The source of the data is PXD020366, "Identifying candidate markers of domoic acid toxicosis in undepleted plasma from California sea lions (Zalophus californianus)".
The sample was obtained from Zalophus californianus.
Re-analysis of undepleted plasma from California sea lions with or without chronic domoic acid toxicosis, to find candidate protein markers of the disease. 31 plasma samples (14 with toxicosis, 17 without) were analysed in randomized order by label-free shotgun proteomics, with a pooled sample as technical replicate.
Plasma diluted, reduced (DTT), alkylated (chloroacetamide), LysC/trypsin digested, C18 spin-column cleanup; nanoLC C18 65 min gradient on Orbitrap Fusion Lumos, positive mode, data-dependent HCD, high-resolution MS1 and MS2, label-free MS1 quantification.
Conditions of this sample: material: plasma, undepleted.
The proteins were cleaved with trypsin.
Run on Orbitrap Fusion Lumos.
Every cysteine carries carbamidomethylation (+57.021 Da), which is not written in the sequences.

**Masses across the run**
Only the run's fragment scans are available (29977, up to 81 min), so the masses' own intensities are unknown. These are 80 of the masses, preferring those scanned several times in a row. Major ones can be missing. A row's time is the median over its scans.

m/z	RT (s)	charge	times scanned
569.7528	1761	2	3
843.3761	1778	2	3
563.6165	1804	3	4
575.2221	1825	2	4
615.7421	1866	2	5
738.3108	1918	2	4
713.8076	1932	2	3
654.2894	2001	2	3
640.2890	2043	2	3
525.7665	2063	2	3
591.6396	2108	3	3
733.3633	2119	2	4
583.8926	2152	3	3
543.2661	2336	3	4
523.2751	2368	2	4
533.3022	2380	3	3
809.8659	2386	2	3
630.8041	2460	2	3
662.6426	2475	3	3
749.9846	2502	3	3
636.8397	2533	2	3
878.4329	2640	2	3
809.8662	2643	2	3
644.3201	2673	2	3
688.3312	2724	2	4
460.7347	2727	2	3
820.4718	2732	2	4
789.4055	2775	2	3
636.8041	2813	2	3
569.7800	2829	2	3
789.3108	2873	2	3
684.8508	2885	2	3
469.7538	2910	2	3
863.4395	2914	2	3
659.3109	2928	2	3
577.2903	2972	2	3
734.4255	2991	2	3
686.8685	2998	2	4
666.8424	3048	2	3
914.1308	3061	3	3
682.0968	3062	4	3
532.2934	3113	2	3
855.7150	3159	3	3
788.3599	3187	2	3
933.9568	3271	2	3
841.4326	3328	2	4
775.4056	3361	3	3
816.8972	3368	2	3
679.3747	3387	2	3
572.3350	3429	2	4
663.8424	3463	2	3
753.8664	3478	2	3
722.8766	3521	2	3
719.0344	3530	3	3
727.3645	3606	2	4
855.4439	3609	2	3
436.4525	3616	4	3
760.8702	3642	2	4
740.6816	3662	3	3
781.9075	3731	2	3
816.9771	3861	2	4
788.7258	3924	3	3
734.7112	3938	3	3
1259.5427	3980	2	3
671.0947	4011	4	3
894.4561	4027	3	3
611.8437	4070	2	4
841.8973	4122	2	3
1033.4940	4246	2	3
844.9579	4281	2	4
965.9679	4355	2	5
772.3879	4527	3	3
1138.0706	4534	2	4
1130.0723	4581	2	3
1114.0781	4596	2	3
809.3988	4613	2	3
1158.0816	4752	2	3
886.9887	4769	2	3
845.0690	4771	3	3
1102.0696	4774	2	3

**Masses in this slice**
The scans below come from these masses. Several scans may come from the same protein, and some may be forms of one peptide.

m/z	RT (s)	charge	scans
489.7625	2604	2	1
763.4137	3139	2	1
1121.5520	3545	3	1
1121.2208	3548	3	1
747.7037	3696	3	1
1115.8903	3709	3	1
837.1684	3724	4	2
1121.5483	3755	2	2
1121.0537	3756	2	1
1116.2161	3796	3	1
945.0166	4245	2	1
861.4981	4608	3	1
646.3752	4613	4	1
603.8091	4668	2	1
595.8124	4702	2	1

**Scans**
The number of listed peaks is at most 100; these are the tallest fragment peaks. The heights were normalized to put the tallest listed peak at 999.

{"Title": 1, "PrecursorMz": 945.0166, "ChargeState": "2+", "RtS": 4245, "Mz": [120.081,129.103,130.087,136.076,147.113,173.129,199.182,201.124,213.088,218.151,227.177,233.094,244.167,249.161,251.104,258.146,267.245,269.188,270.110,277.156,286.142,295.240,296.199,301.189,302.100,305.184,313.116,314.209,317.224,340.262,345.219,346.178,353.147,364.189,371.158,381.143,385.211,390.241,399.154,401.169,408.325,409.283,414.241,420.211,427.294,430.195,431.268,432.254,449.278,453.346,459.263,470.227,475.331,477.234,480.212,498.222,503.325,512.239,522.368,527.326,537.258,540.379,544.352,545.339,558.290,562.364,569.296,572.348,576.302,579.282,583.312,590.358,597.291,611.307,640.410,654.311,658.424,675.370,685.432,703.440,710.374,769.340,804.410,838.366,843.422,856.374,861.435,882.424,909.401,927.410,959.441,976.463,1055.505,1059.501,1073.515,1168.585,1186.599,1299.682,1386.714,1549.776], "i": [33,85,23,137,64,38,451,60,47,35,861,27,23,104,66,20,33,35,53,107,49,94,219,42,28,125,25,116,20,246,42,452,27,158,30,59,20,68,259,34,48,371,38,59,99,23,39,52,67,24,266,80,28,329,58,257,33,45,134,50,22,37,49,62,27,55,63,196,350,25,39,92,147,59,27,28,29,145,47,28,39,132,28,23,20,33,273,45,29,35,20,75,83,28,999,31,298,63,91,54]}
Proposed peptide: LLIYSILPDGEVVGDSAK
How sure: confident, 99%
Other candidates: none close
Annotated peaks: 129.103 -> y1-H2O, 130.087 -> y1-NH3, 136.076 -> Imm-Y, 147.113 -> y1, 199.182 -> a2, 201.124 -> y2-NH3, 213.088 -> internal PD, 218.151 -> y2, 227.177 -> b2, 233.094 -> internal YS-H2O, 249.161 -> internal IY-CO, 251.104 -> internal YS, 270.110 -> internal PDG, 277.156 -> internal IY, 286.142 -> internal GEV, 296.199 -> internal SIL-H2O, 302.100 -> internal DGE, 305.184 -> y3, 314.209 -> internal SIL, 340.262 -> b3, 346.178 -> internal IYS-H2O, 364.189 -> internal IYS, 385.211 -> internal GEVV, 390.241 -> internal LIY, 399.154 -> internal PDGE, 401.169 -> internal DGEV, 420.211 -> y4, 475.331 -> a4, 477.234 -> y5, 498.222 -> internal PDGEV, 503.325 -> b4, 537.258 -> y11++, 558.290 -> y6-H2O, 562.364 -> a5, 572.348 -> b5-H2O, 576.302 -> y6, 590.358 -> b5, 597.291 -> internal PDGEVV, 675.370 -> y7, 685.432 -> b6-H2O, 703.440 -> b6, 804.410 -> y8, 843.422 -> y9-H2O, 861.435 -> y9, 959.441 -> y10-NH3, 976.463 -> y10, 1055.505 -> y11-H2O, 1073.515 -> y11, 1168.585 -> y12-H2O, 1186.599 -> y12, 1299.682 -> y13, 1386.714 -> y14, 1549.776 -> y15

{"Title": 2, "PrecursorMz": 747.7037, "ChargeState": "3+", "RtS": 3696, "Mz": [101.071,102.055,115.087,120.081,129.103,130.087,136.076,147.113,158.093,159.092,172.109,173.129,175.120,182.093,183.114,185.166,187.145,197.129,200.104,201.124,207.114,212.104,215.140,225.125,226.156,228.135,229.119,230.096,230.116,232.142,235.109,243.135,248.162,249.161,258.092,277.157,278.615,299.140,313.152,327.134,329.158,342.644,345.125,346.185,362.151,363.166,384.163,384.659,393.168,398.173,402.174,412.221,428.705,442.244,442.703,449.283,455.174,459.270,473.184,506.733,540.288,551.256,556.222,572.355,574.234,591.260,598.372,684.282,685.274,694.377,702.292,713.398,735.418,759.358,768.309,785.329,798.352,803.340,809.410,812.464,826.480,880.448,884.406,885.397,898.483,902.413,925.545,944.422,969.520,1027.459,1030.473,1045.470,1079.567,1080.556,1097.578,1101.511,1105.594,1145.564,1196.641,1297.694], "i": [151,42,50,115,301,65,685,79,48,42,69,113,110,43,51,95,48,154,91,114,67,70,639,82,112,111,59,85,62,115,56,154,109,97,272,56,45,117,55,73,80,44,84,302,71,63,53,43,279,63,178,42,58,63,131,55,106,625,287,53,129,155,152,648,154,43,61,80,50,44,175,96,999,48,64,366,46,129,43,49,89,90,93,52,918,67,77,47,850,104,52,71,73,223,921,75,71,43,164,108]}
Proposed peptide: ELPCSQTQTVQAYYILNGR
How sure: confident, 99%
Other candidates: none close
Annotated peaks: 101.071 -> Imm-Q, 102.055 -> a1, 136.076 -> Imm-Y, 158.093 -> y1-NH3, 172.109 -> internal QA-CO, 173.129 -> internal TV-CO, 175.120 -> y1, 183.114 -> internal TV-H2O, 200.104 -> internal QA, 201.124 -> internal TV, 207.114 -> internal AY-CO, 212.104 -> internal QT-H2O, 215.140 -> a2, 225.125 -> b2-H2O, 228.135 -> internal VQ, 230.096 -> internal PC-CO, 230.116 -> internal QT, 232.142 -> y2, 235.109 -> internal AY, 243.135 -> b2, 249.161 -> internal YI-CO, 258.092 -> internal PC, 277.157 -> internal YI, 299.140 -> internal YY-CO, 327.134 -> internal YY, 329.158 -> y3-NH3, 345.125 -> internal PCS, 346.185 -> y3, 363.166 -> internal QAY, 398.173 -> internal AYY, 442.244 -> y4-NH3, 459.270 -> y4, 473.184 -> internal PCSQ, 572.355 -> y5, 574.234 -> internal PCSQT, 702.292 -> internal PCSQTQ, 735.418 -> y6, 798.352 -> b7-H2O, 898.483 -> y7, 944.422 -> b8, 969.520 -> y8, 1027.459 -> b9-H2O, 1045.470 -> b9, 1080.556 -> y9-NH3, 1097.578 -> y9, 1196.641 -> y10, 1297.694 -> y11

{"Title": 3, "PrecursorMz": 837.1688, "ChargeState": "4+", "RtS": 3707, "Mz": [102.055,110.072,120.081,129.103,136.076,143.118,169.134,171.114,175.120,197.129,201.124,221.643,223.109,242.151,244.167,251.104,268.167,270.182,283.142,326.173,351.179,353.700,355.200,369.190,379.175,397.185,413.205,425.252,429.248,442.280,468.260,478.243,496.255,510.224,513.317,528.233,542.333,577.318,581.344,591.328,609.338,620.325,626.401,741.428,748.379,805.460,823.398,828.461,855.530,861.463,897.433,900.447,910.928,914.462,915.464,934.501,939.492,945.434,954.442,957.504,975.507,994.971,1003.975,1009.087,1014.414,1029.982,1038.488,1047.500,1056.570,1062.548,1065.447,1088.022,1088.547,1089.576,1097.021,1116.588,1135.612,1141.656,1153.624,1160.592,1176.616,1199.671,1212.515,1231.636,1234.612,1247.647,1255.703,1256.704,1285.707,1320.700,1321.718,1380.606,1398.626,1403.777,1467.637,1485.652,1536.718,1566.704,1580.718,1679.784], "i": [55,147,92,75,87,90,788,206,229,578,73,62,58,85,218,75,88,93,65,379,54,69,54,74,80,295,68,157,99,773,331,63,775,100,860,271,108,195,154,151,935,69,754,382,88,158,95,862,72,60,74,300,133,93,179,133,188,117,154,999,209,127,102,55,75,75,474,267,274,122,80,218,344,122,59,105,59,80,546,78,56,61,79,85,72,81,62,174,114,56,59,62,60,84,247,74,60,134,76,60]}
Proposed peptide: TGTHVLPVEQGDMNGHFSVSVPVESDIAPVAR
How sure: confident, 99%
Other candidates: none close
Annotated peaks: 102.055 -> Imm-E, 110.072 -> Imm-H, 120.081 -> Imm-F, 143.118 -> internal VA-CO, 169.134 -> internal PV-CO, 171.114 -> internal VA, 175.120 -> y1, 197.129 -> internal PV, 221.643 -> y4++, 268.167 -> internal APV, 326.173 -> internal PVE, 353.700 -> b7++, 369.190 -> a4, 379.175 -> b4-H2O, 397.185 -> b4, 413.205 -> internal PVES, 425.252 -> y4-NH3, 442.280 -> y4, 468.260 -> a5, 478.243 -> b5-H2O, 496.255 -> b5, 513.317 -> y5, 528.233 -> internal PVESD, 577.318 -> y11++, 581.344 -> a6, 591.328 -> b6-H2O, 609.338 -> b6, 626.401 -> y6, 741.428 -> y7, 805.460 -> b8, 828.461 -> y8, 910.928 -> b17++, 934.501 -> b9, 939.492 -> y9-H2O, 945.434 -> b18-H2O++, 954.442 -> b18++, 957.504 -> y9, 994.971 -> b19-H2O++, 1003.975 -> b19++, 1038.488 -> b20-H2O++, 1047.500 -> b20++, 1056.570 -> y10, 1088.022 -> b21-H2O++, 1097.021 -> b21++, 1135.612 -> y11-H2O, 1153.624 -> y11, 1234.612 -> b12, 1321.718 -> y13-H2O, 1536.718 -> b15

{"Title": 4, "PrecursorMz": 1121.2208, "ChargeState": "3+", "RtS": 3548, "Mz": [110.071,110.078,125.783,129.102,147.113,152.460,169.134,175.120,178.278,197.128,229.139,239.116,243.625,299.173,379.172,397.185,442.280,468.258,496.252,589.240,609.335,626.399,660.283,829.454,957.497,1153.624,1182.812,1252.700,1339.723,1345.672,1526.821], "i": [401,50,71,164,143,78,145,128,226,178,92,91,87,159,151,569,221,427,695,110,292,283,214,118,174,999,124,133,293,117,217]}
Against scan 3, this peptide measures about 15.99 Da heavier. Recurring here: scan 3's b4, b5, b6, y1, y4, y6, y9 and y11.
Proposed peptide: TGTHVLPVEQGDM(ox)NGHFSVSVPVESDIAPVAR
How sure: fairly confident, 90%
Other candidates: none close
Annotated peaks: 110.071 -> Imm-H, 169.134 -> internal PV-CO, 175.120 -> y1, 197.128 -> internal PV, 239.116 -> internal TH, 379.172 -> b4-H2O, 397.185 -> b4, 442.280 -> y4, 468.258 -> a5, 496.252 -> b5, 609.335 -> b6, 626.399 -> y6, 957.497 -> y9, 1153.624 -> y11, 1252.700 -> y12, 1339.723 -> y13

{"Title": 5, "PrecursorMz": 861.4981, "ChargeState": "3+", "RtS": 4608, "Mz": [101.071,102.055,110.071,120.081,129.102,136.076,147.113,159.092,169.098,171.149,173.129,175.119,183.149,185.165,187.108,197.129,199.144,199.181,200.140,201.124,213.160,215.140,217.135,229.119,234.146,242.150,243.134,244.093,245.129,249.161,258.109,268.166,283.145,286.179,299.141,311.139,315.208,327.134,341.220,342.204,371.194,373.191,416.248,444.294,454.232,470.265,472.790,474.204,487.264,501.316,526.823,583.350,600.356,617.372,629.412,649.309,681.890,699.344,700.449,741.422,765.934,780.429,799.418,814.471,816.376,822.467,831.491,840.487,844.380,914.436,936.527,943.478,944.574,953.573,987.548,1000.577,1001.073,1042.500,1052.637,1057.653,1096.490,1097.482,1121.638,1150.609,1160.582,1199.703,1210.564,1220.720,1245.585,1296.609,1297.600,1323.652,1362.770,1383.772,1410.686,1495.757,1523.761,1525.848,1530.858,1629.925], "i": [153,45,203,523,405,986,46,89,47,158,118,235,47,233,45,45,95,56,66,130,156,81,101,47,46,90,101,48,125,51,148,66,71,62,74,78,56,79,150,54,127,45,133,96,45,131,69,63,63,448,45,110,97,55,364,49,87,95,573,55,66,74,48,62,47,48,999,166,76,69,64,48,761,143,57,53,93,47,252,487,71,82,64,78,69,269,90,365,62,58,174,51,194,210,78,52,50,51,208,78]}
Proposed peptide: VLQELKELVFYYLIMAKGGIVR
How sure: confident, 99%
Other candidates: none close
Annotated peaks: 101.071 -> Imm-Q, 102.055 -> Imm-E, 120.081 -> Imm-F, 136.076 -> Imm-Y, 175.119 -> y1, 185.165 -> a2, 200.140 -> internal AK, 213.160 -> b2, 215.140 -> internal EL-CO, 242.150 -> internal LQ, 243.134 -> internal EL, 258.109 -> internal QE, 283.145 -> internal FY-CO, 299.141 -> internal YY-CO, 311.139 -> internal FY, 315.208 -> y6++, 327.134 -> internal YY, 341.220 -> b3, 342.204 -> internal ELV, 371.194 -> internal LQE, 416.248 -> y8++, 444.294 -> y4, 470.265 -> b4, 472.790 -> y9++, 474.204 -> internal FYY, 501.316 -> y5, 526.823 -> b9++, 583.350 -> b5, 600.356 -> b10++, 629.412 -> y6, 681.890 -> b11++, 700.449 -> y7, 765.934 -> y13++, 814.471 -> y8-NH3, 822.467 -> b7-H2O, 831.491 -> y8, 840.487 -> b7, 936.527 -> y16++, 944.574 -> y9, 953.573 -> b8, 1000.577 -> y17++, 1001.073 -> y17++ iso1, 1052.637 -> b9, 1057.653 -> y10, 1121.638 -> y19++, 1199.703 -> b10, 1220.720 -> y11, 1362.770 -> b11, 1383.772 -> y12, 1525.848 -> b12, 1530.858 -> y13, 1629.925 -> y14

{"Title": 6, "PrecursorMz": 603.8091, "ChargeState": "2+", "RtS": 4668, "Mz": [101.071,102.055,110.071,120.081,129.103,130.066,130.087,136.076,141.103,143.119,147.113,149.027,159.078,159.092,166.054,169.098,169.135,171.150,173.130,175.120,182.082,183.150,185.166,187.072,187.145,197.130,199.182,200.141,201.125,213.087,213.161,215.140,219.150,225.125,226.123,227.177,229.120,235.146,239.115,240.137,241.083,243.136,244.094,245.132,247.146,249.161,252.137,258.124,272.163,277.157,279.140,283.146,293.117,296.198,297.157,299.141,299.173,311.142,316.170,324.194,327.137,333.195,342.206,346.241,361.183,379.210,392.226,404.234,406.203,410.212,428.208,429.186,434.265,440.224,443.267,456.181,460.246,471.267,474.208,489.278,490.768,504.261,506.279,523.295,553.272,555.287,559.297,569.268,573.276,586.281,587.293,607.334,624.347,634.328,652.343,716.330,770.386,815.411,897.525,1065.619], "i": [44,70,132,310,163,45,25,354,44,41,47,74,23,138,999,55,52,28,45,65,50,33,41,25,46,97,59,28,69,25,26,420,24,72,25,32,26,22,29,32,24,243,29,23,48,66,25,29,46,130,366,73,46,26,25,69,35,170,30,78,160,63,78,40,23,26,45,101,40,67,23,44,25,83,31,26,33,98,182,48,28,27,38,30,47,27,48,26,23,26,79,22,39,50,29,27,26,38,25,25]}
Proposed peptide: ELVFYYLIM(ox)
How sure: confident, 99%
Other candidates: none close
Annotated peaks: 102.055 -> a1, 120.081 -> Imm-F, 136.076 -> Imm-Y, 166.054 -> y1, 185.166 -> internal LV-CO, 199.182 -> internal LI-CO, 213.161 -> internal LV, 215.140 -> a2, 219.150 -> internal VF-CO, 225.125 -> b2-H2O, 227.177 -> internal LI, 243.136 -> b2, 247.146 -> internal VF, 249.161 -> internal YL-CO, 277.157 -> internal YL, 279.140 -> y2, 283.146 -> internal FY-CO, 299.141 -> internal YY-CO, 311.142 -> internal FY, 324.194 -> b3-H2O, 327.137 -> internal YY, 342.206 -> b3, 392.226 -> y3, 410.212 -> internal VFY, 440.224 -> internal YYL, 471.267 -> b4-H2O, 474.208 -> internal FYY, 489.278 -> b4, 523.295 -> internal LVFY, 555.287 -> y4, 573.276 -> internal VFYY, 587.293 -> internal FYYL, 624.347 -> a5, 634.328 -> b5-H2O, 652.343 -> b5, 815.411 -> b6

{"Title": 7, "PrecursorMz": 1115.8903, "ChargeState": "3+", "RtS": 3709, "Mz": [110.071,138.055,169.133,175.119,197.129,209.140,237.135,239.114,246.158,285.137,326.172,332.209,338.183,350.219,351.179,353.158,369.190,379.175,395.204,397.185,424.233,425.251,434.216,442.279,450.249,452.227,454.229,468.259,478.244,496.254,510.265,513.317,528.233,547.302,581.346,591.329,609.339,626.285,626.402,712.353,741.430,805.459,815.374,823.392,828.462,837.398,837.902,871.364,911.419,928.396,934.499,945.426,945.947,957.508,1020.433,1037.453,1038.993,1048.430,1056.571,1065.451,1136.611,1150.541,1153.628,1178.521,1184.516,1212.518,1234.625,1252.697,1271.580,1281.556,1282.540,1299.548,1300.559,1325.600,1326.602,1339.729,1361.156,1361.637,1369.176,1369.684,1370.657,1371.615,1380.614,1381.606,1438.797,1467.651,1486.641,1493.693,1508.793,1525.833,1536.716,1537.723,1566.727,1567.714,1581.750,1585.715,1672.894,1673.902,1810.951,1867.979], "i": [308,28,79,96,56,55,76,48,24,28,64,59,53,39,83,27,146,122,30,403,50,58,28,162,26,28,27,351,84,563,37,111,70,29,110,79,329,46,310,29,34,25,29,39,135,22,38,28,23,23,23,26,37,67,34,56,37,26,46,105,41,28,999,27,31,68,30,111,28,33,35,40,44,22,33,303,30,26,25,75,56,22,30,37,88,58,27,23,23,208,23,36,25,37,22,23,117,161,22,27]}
The same neutral mass as scan 3, at another charge and at about the same time. Shared peaks include that scan's y4, y5, y6, y7, y8, y9, y10 and y11.
Proposed peptide: TGTHVLPVEQGDMNGHFSVSVPVESDIAPVAR
How sure: confident, 99%
Other candidates: none close
Annotated peaks: 110.071 -> Imm-H, 169.133 -> internal PV-CO, 175.119 -> y1, 197.129 -> internal PV, 209.140 -> internal HV-CO, 237.135 -> internal HV, 239.114 -> internal TH, 246.158 -> y2, 285.137 -> internal HF, 326.172 -> internal PVE, 338.183 -> internal THV, 350.219 -> internal HVL, 369.190 -> a4, 379.175 -> b4-H2O, 395.204 -> internal GTHV, 397.185 -> b4, 425.251 -> y4-NH3, 442.279 -> y4, 454.229 -> internal PVEQ, 468.259 -> a5, 478.244 -> b5-H2O, 496.254 -> b5, 513.317 -> y5, 528.233 -> internal PVESD, 581.346 -> a6, 591.329 -> b6-H2O, 609.339 -> b6, 626.285 -> internal PVEQGD, 626.402 -> y6, 741.430 -> y7, 805.459 -> b8, 828.462 -> y8, 837.398 -> b16++, 837.902 -> b16++ iso1, 934.499 -> b9, 957.508 -> y9, 1056.571 -> y10, 1136.611 -> y11-NH3, 1153.628 -> y11, 1252.697 -> y12, 1339.729 -> y13, 1369.176 -> y26++, 1369.684 -> y26++ iso1, 1438.797 -> y14, 1508.793 -> y15-NH3, 1525.833 -> y15, 1536.716 -> b15, 1537.723 -> b15 iso1, 1672.894 -> y16, 1673.902 -> y16 iso1

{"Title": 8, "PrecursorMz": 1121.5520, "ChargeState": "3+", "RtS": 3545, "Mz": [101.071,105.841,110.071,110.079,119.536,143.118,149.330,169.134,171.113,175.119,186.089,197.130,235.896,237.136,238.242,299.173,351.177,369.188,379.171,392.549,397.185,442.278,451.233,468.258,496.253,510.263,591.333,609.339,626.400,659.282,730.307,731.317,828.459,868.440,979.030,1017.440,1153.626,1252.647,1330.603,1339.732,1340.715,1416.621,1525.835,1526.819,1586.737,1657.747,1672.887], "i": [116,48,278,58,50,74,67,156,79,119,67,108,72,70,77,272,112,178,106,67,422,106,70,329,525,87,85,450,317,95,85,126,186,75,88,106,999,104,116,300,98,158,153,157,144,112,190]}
Relative to scan 4, this peptide measures about 0.99 Da heavier. Shared peaks include that scan's b4, b5, b6, y1, y4, y6, y11 and y13.
Proposed peptide: TGTHVLPVEQGDM(ox)N(deam)GHFSVSVPVESDIAPVAR
How sure: tentative, 60%
Other candidates: TGTHVLPVEQGDM(ox)NGHFSVSVPVESDIAPVAR selected as M+1 [doubtful, 25%]; other [doubtful, 15%]
The 1 Da shift has two readings: isotope or deamidation.
Annotated peaks, assuming the first: 101.071 -> Imm-Q, 110.071 -> Imm-H, 143.118 -> internal VA-CO, 169.134 -> internal PV-CO, 171.113 -> internal VA, 175.119 -> y1, 186.089 -> internal QG, 197.130 -> internal PV, 237.136 -> internal HV, 369.188 -> a4, 379.171 -> b4-H2O, 397.185 -> b4, 442.278 -> y4, 468.258 -> a5, 496.253 -> b5, 591.333 -> b6-H2O, 609.339 -> b6, 626.400 -> y6, 828.459 -> y8, 1153.626 -> y11, 1339.732 -> y13, 1525.835 -> y15, 1672.887 -> y16

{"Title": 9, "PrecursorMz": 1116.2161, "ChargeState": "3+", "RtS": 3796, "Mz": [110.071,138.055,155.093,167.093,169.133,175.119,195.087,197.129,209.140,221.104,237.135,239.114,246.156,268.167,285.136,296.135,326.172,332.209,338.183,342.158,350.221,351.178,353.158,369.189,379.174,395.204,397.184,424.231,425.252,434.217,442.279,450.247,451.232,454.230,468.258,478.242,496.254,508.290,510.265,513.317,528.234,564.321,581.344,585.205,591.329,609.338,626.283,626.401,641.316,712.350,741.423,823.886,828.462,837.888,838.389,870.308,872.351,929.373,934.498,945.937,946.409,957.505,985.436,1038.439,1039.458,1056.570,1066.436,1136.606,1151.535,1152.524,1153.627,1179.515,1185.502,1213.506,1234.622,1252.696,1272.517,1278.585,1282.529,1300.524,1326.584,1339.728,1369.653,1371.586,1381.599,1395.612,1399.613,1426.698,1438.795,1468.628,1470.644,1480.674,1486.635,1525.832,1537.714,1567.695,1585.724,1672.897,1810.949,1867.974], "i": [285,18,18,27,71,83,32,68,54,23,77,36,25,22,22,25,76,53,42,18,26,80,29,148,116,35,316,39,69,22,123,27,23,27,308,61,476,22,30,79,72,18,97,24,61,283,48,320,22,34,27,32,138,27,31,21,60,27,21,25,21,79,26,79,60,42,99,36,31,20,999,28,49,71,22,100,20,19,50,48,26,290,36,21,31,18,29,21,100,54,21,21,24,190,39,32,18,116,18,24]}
Relative to scan 7, the neutral mass is about 0.98 Da heavier. The peaks in common include that scan's y9, y10, y11, y12, y13, y14, y15 and y16. Shifted by that mass, divided by the ion's charge: scan 7's b15 to 1537.714, b16++ to 837.888, y26++ to 1369.653.
Proposed peptide: TGTHVLPVEQGDMN(deam)GHFSVSVPVESDIAPVAR
How sure: fairly confident, 90%
Other candidates: none close
Annotated peaks: 110.071 -> Imm-H, 167.093 -> internal GH-CO, 169.133 -> internal PV-CO, 175.119 -> y1, 195.087 -> internal GH, 197.129 -> internal PV, 209.140 -> internal HV-CO, 221.104 -> internal TH-H2O, 237.135 -> internal HV, 239.114 -> internal TH, 246.156 -> y2, 268.167 -> internal APV, 285.136 -> internal HF, 296.135 -> internal GTH, 326.172 -> internal PVE, 338.183 -> internal THV, 342.158 -> internal GHF, 350.221 -> internal HVL, 369.189 -> a4, 379.174 -> b4-H2O, 395.204 -> internal GTHV, 397.184 -> b4, 425.252 -> y4-NH3, 442.279 -> y4, 454.230 -> internal PVEQ, 468.258 -> a5, 478.242 -> b5-H2O, 496.254 -> b5, 513.317 -> y5, 528.234 -> internal PVESD, 581.344 -> a6, 591.329 -> b6-H2O, 609.338 -> b6, 626.283 -> internal PVEQGD, 626.401 -> y6, 641.316 -> internal PVESDI, 741.423 -> y7, 828.462 -> y8, 837.888 -> b16++, 838.389 -> b16++ iso1, 934.498 -> b9, 945.937 -> b18-H2O++, 957.505 -> y9, 1056.570 -> y10, 1136.606 -> y11-NH3, 1153.627 -> y11, 1234.622 -> b12, 1252.696 -> y12, 1339.728 -> y13, 1369.653 -> y26++, 1438.795 -> y14, 1480.674 -> b14, 1525.832 -> y15, 1537.714 -> b15, 1672.897 -> y16

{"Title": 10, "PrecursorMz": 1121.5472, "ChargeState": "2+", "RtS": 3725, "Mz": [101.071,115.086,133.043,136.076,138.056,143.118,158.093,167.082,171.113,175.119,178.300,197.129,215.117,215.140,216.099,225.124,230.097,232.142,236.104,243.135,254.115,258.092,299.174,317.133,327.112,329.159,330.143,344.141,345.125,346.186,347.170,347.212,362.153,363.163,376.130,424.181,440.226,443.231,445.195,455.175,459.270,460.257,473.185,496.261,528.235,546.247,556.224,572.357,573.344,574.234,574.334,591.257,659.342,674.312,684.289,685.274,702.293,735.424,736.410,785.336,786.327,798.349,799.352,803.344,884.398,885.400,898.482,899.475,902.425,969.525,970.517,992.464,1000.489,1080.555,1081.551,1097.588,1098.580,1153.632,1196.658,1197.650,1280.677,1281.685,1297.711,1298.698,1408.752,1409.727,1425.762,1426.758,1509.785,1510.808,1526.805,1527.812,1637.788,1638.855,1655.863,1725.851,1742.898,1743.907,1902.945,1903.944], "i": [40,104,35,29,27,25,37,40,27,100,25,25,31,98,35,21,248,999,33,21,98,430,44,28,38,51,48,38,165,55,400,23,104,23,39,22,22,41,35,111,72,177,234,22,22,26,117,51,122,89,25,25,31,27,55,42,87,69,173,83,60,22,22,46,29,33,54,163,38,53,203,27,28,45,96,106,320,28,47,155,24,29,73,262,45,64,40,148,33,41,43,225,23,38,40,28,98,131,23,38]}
Compared with scan 2, the neutral mass is about 0.99 Da heavier. Recurring here: that scan's b2, y1 and y2. Shifted by that mass: scan 2's y3 to 347.170, y4 to 460.257, y5 to 573.344, y6 to 736.410, y7 to 899.475.
Proposed peptide: ELPCSQTQTVQAYYILN(deam)GR
How sure: confident, 99%
Other candidates: none close
Annotated peaks: 101.071 -> Imm-Q, 136.076 -> Imm-Y, 158.093 -> y1-NH3, 175.119 -> y1, 215.117 -> y2-NH3, 215.140 -> a2, 216.099 -> internal SQ, 225.124 -> b2-H2O, 232.142 -> y2, 243.135 -> b2, 258.092 -> internal PC, 299.174 -> internal VQA, 329.159 -> y3-H2O, 330.143 -> y3-NH3, 345.125 -> internal PCS, 347.170 -> y3, 440.226 -> internal YYI, 443.231 -> y4-NH3, 460.257 -> y4, 473.185 -> internal PCSQ, 573.344 -> y5, 574.234 -> internal PCSQT, 702.293 -> internal PCSQTQ, 736.410 -> y6, 798.349 -> b7-H2O, 799.352 -> b7-NH3, 899.475 -> y7, 970.517 -> y8, 1000.489 -> y17++, 1081.551 -> y9-NH3, 1098.580 -> y9, 1197.650 -> y10, 1280.677 -> y11-H2O, 1281.685 -> y11-NH3, 1298.698 -> y11, 1408.752 -> y12-H2O, 1409.727 -> y12-NH3, 1426.758 -> y12, 1509.785 -> y13-H2O, 1527.812 -> y13, 1638.855 -> y14-NH3, 1655.863 -> y14, 1725.851 -> y15-NH3, 1742.898 -> y15, 1743.907 -> y15 iso1, 1902.945 -> y16, 1903.944 -> y16 iso1

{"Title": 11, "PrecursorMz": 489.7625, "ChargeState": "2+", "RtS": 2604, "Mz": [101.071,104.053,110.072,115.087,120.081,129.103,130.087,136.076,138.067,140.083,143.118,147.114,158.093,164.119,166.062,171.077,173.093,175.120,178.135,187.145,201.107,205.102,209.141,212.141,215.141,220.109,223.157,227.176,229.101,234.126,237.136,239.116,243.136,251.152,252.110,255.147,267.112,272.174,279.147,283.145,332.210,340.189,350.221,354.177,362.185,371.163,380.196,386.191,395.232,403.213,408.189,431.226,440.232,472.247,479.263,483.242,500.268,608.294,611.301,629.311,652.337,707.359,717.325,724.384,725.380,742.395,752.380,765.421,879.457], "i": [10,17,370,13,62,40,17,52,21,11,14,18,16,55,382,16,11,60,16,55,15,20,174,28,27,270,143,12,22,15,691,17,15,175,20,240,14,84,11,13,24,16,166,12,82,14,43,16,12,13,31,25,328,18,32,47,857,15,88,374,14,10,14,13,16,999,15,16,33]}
Proposed peptide: VHLEPMPR
How sure: confident, 99%
Other candidates: none close
Annotated peaks: 104.053 -> Imm-M, 110.072 -> Imm-H, 158.093 -> y1-NH3, 175.120 -> y1, 201.107 -> internal PM-CO, 209.141 -> a2, 215.141 -> internal LE-CO, 223.157 -> internal HL-CO, 229.101 -> internal PM, 237.136 -> b2, 243.136 -> internal LE, 251.152 -> internal HL, 255.147 -> y2-NH3, 272.174 -> y2, 332.210 -> b3-H2O, 340.189 -> internal LEP, 350.221 -> b3, 362.185 -> internal HLE-H2O, 380.196 -> internal HLE, 386.191 -> y3-NH3, 403.213 -> y3, 431.226 -> y7-H2O++, 440.232 -> y7++, 479.263 -> b4, 483.242 -> y4-NH3, 500.268 -> y4, 611.301 -> y5-H2O, 629.311 -> y5, 707.359 -> b6, 724.384 -> y6-H2O, 742.395 -> y6, 879.457 -> y7

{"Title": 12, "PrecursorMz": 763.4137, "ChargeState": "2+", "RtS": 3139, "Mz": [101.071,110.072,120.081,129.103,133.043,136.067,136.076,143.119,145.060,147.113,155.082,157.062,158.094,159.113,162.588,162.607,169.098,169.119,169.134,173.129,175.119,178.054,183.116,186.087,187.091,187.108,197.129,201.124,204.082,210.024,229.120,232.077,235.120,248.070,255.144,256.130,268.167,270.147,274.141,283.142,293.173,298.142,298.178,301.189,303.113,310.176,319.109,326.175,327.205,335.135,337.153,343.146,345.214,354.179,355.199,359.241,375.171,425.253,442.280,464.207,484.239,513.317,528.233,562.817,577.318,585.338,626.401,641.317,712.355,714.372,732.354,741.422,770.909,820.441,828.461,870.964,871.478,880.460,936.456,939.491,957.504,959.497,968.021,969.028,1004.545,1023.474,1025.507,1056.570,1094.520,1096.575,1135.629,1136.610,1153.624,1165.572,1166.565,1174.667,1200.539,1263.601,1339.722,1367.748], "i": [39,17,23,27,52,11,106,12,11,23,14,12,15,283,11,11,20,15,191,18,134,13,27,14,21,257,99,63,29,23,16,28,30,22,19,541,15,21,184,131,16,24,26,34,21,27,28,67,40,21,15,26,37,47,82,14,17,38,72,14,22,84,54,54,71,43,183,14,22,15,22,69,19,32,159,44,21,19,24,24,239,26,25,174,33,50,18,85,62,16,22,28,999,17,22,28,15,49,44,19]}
Relative to scan 3, the neutral mass is about 1819.83 Da lighter. Shared peaks include scan 3's y5, y6, y7, y8, y9, y10, y11 and y11++.
Proposed peptide: SVSVPVESDIAPVAR
How sure: confident, 99%
Other candidates: none close
Annotated peaks: 158.094 -> y1-NH3, 159.113 -> a2, 169.098 -> b2-H2O, 169.134 -> internal VP-CO, 175.119 -> y1, 187.108 -> b2, 197.129 -> internal VP, 201.124 -> internal VE-CO, 229.120 -> internal VE, 256.130 -> b3-H2O, 268.167 -> internal APV, 274.141 -> b3, 355.199 -> b4-H2O, 425.253 -> y4-NH3, 442.280 -> y4, 513.317 -> y5, 528.233 -> internal PVESD, 577.318 -> y11++, 626.401 -> y6, 641.317 -> internal PVESDI, 741.422 -> y7, 828.461 -> y8, 939.491 -> y9-H2O, 957.504 -> y9, 1056.570 -> y10, 1153.624 -> y11, 1339.722 -> y13

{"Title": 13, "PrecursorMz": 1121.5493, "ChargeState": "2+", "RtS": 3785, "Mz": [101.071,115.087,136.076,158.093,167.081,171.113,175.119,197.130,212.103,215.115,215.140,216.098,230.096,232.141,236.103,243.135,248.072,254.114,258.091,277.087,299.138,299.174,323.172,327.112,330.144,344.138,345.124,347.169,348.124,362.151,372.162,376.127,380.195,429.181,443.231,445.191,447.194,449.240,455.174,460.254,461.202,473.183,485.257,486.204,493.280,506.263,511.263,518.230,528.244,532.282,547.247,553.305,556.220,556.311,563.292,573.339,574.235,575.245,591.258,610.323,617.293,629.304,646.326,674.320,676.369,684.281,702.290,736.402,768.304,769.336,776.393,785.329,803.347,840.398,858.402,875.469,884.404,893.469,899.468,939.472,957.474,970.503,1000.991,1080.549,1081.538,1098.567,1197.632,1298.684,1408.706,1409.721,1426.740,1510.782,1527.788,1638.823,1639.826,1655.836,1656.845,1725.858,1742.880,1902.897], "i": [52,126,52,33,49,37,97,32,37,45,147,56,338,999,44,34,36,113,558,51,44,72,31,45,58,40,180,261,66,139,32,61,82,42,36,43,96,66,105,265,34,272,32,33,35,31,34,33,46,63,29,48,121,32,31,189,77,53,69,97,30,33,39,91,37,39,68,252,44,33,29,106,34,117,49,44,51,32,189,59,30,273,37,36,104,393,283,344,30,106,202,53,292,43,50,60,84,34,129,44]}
Same precursor as scan 10. Shared peaks include scan 10's y8, y9, y10, y11, y12, y13, y14 and y15.
Proposed peptide: ELPCSQTQTVQAYYILN(deam)GR
How sure: confident, 99%
Other candidates: none close
Annotated peaks: 101.071 -> Imm-Q, 136.076 -> Imm-Y, 158.093 -> y1-NH3, 175.119 -> y1, 215.115 -> y2-NH3, 215.140 -> a2, 216.098 -> internal SQ, 230.096 -> internal PC-CO, 232.141 -> y2, 243.135 -> b2, 248.072 -> internal CS, 258.091 -> internal PC, 299.174 -> internal VQA, 327.112 -> internal PCS-H2O, 330.144 -> y3-NH3, 345.124 -> internal PCS, 347.169 -> y3, 443.231 -> y4-NH3, 460.254 -> y4, 473.183 -> internal PCSQ, 553.305 -> internal YYIL, 556.311 -> y5-NH3, 573.339 -> y5, 574.235 -> internal PCSQT, 702.290 -> internal PCSQTQ, 736.402 -> y6, 899.468 -> y7, 970.503 -> y8, 1081.538 -> y9-NH3, 1098.567 -> y9, 1197.632 -> y10, 1298.684 -> y11, 1409.721 -> y12-NH3, 1426.740 -> y12, 1527.788 -> y13, 1638.823 -> y14-NH3, 1639.826 -> y14-NH3 iso1, 1655.836 -> y14, 1656.845 -> y14 iso1, 1725.858 -> y15-NH3, 1742.880 -> y15, 1902.897 -> y16

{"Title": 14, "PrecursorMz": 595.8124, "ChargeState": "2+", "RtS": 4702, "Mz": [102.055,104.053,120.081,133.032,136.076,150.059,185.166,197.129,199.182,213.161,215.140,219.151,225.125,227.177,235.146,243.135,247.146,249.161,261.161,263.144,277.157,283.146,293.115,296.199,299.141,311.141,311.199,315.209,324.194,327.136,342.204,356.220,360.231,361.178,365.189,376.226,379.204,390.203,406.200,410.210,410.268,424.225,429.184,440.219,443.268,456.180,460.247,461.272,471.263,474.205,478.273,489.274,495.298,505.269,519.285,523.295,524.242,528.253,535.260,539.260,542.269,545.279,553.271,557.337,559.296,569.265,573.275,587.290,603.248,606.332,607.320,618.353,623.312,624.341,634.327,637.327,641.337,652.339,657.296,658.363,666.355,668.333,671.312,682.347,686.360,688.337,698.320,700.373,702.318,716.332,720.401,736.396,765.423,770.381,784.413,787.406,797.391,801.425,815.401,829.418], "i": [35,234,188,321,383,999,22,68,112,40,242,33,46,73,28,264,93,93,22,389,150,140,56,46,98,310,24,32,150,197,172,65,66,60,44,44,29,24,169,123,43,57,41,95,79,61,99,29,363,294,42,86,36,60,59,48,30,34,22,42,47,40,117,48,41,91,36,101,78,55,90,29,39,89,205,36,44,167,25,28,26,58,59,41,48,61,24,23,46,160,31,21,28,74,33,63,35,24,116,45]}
Relative to scan 6, this peptide measures about 15.99 Da lighter. Recurring here: scan 6's b2, b3, b4, b5 and b6. Moved by the same mass: scan 6's y1 to 150.059, y2 to 263.144, y3 to 376.226.
Proposed peptide: ELVFYYLIM
How sure: confident, 99%
Other candidates: none close
Annotated peaks: 102.055 -> a1, 104.053 -> Imm-M, 120.081 -> Imm-F, 136.076 -> Imm-Y, 150.059 -> y1, 185.166 -> internal LV-CO, 199.182 -> internal LI-CO, 213.161 -> internal LV, 215.140 -> a2, 219.151 -> internal VF-CO, 225.125 -> b2-H2O, 227.177 -> internal LI, 243.135 -> b2, 247.146 -> internal VF, 249.161 -> internal YL-CO, 263.144 -> y2, 277.157 -> internal YL, 283.146 -> internal FY-CO, 299.141 -> internal YY-CO, 311.141 -> internal FY, 324.194 -> b3-H2O, 327.136 -> internal YY, 342.204 -> b3, 360.231 -> internal LVF, 376.226 -> y3, 410.210 -> internal VFY, 440.219 -> internal YYL, 471.263 -> b4-H2O, 474.205 -> internal FYY, 489.274 -> b4, 523.295 -> internal LVFY, 573.275 -> internal VFYY, 587.290 -> internal FYYL, 624.341 -> a5, 634.327 -> b5-H2O, 652.339 -> b5, 787.406 -> a6, 797.391 -> b6-H2O, 815.401 -> b6

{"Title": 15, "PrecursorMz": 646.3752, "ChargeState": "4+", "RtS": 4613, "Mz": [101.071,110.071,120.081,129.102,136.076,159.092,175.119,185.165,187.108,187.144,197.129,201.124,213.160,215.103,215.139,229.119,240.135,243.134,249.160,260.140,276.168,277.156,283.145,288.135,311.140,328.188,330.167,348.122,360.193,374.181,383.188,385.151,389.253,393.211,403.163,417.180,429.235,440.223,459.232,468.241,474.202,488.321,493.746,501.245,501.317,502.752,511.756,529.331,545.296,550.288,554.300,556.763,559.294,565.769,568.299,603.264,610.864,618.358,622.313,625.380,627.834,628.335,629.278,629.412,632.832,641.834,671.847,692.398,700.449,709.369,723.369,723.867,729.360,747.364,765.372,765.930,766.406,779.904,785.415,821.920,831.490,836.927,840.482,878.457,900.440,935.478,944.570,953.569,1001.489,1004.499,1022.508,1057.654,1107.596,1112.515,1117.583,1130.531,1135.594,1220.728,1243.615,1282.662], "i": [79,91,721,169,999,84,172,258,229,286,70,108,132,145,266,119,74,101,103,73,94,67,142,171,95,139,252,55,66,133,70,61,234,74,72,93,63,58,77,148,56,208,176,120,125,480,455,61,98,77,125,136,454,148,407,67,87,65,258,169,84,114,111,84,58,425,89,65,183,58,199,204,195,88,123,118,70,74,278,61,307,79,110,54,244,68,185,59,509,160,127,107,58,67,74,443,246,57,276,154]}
The same neutral mass as scan 5, at another charge and at about the same time. Recurring here: that scan's y5, y6, y7, y8, y9, y10, y11 and y13++.
Proposed peptide: VLQELKELVFYYLIMAKGGIVR
How sure: confident, 99%
Other candidates: none close
Annotated peaks: 101.071 -> Imm-Q, 120.081 -> Imm-F, 136.076 -> Imm-Y, 175.119 -> y1, 185.165 -> a2, 213.160 -> b2, 474.202 -> internal FYY, 501.317 -> y5, 529.331 -> y10++, 610.864 -> y11++, 629.412 -> y6, 692.398 -> y12++, 700.449 -> y7, 765.930 -> y13++, 831.490 -> y8, 840.482 -> b7, 944.570 -> y9, 953.569 -> b8, 1057.654 -> y10, 1220.728 -> y11
Further peaks fit a co-eluting peptide: EHRQVDLGSLFYLTLDVLETDCHVLTR/5 at m/z 646.73, with 276.168 -> y2, 389.253 -> y3, 488.321 -> y4, 625.380 -> y5, 785.415 -> y6, 900.440 -> y7, 1001.489 -> y8, 1022.508 -> b9, 1130.531 -> y9, 1135.594 -> b10, 1243.615 -> y10, 1282.662 -> b11

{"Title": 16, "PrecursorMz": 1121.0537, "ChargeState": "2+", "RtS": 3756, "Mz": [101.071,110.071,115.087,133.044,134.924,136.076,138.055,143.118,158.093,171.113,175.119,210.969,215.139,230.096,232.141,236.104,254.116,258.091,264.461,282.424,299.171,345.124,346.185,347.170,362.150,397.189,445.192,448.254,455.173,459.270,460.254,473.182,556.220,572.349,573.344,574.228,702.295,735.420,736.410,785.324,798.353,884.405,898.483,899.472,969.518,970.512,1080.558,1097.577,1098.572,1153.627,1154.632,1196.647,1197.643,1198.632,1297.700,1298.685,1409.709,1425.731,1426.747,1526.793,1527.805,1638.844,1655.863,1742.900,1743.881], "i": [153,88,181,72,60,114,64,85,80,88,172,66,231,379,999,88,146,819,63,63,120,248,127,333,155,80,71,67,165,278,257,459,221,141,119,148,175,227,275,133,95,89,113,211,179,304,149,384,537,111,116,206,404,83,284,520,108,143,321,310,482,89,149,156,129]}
Same neutral mass as scan 2, at another charge. Shared peaks include that scan's y4, y5, y6, y7, y8, y9, y10 and y11.
Proposed peptide: ELPCSQTQTVQAYYILNGR
How sure: confident, 99%
Other candidates: none close
Annotated peaks: 101.071 -> Imm-Q, 133.044 -> Imm-C(cam), 136.076 -> Imm-Y, 158.093 -> y1-NH3, 175.119 -> y1, 215.139 -> a2, 232.141 -> y2, 299.171 -> internal VQA, 345.124 -> internal PCS, 346.185 -> y3, 459.270 -> y4, 473.182 -> internal PCSQ, 572.349 -> y5, 574.228 -> internal PCSQT, 735.420 -> y6, 798.353 -> b7-H2O, 898.483 -> y7, 969.518 -> y8, 1080.558 -> y9-NH3, 1097.577 -> y9, 1196.647 -> y10, 1297.700 -> y11, 1425.731 -> y12, 1526.793 -> y13, 1527.805 -> y13 iso1

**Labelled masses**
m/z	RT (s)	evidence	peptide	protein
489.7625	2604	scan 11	VHLEPMPR	Alpha-2-macroglobulin (A0A6J2D0A8)
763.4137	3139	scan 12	SVSVPVESDIAPVAR	Alpha-2-macroglobulin (A0A6J2D0A8)
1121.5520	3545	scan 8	TGTHVLPVEQGDM(ox)N(deam)GHFSVSVPVESDIAPVAR (uncertain)	Alpha-2-macroglobulin (A0A6J2D0A8)
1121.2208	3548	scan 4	TGTHVLPVEQGDM(ox)NGHFSVSVPVESDIAPVAR	Alpha-2-macroglobulin (A0A6J2D0A8)
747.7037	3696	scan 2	ELPCSQTQTVQAYYILNGR	Alpha-2-macroglobulin (A0A6J2D0A8)
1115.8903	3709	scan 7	TGTHVLPVEQGDMNGHFSVSVPVESDIAPVAR	Alpha-2-macroglobulin (A0A6J2D0A8)
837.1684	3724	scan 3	TGTHVLPVEQGDMNGHFSVSVPVESDIAPVAR	Alpha-2-macroglobulin (A0A6J2D0A8)
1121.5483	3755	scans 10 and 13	ELPCSQTQTVQAYYILN(deam)GR	Alpha-2-macroglobulin (A0A6J2D0A8)
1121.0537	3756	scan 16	ELPCSQTQTVQAYYILNGR	Alpha-2-macroglobulin (A0A6J2D0A8)
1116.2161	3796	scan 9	TGTHVLPVEQGDMN(deam)GHFSVSVPVESDIAPVAR	Alpha-2-macroglobulin (A0A6J2D0A8)
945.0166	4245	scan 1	LLIYSILPDGEVVGDSAK	Alpha-2-macroglobulin (A0A6J2D0A8)
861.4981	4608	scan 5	VLQELKELVFYYLIMAKGGIVR	Alpha-2-macroglobulin (A0A6J2D0A8)
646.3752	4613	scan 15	VLQELKELVFYYLIMAKGGIVR	Alpha-2-macroglobulin (A0A6J2D0A8)
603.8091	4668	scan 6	ELVFYYLIM(ox)	Alpha-2-macroglobulin (A0A6J2D0A8)
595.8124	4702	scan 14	ELVFYYLIM	Alpha-2-macroglobulin (A0A6J2D0A8)

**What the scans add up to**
- Scans 1, 2, 3, 4, 5, 6, 7, 8, 9, 10, 11, 12, 13, 14, 15 and 16: 7 peptides of Alpha-2-macroglobulin (LOC113922167, A0A6J2D0A8). These scans cover residues 459-557 of its 1480 residues.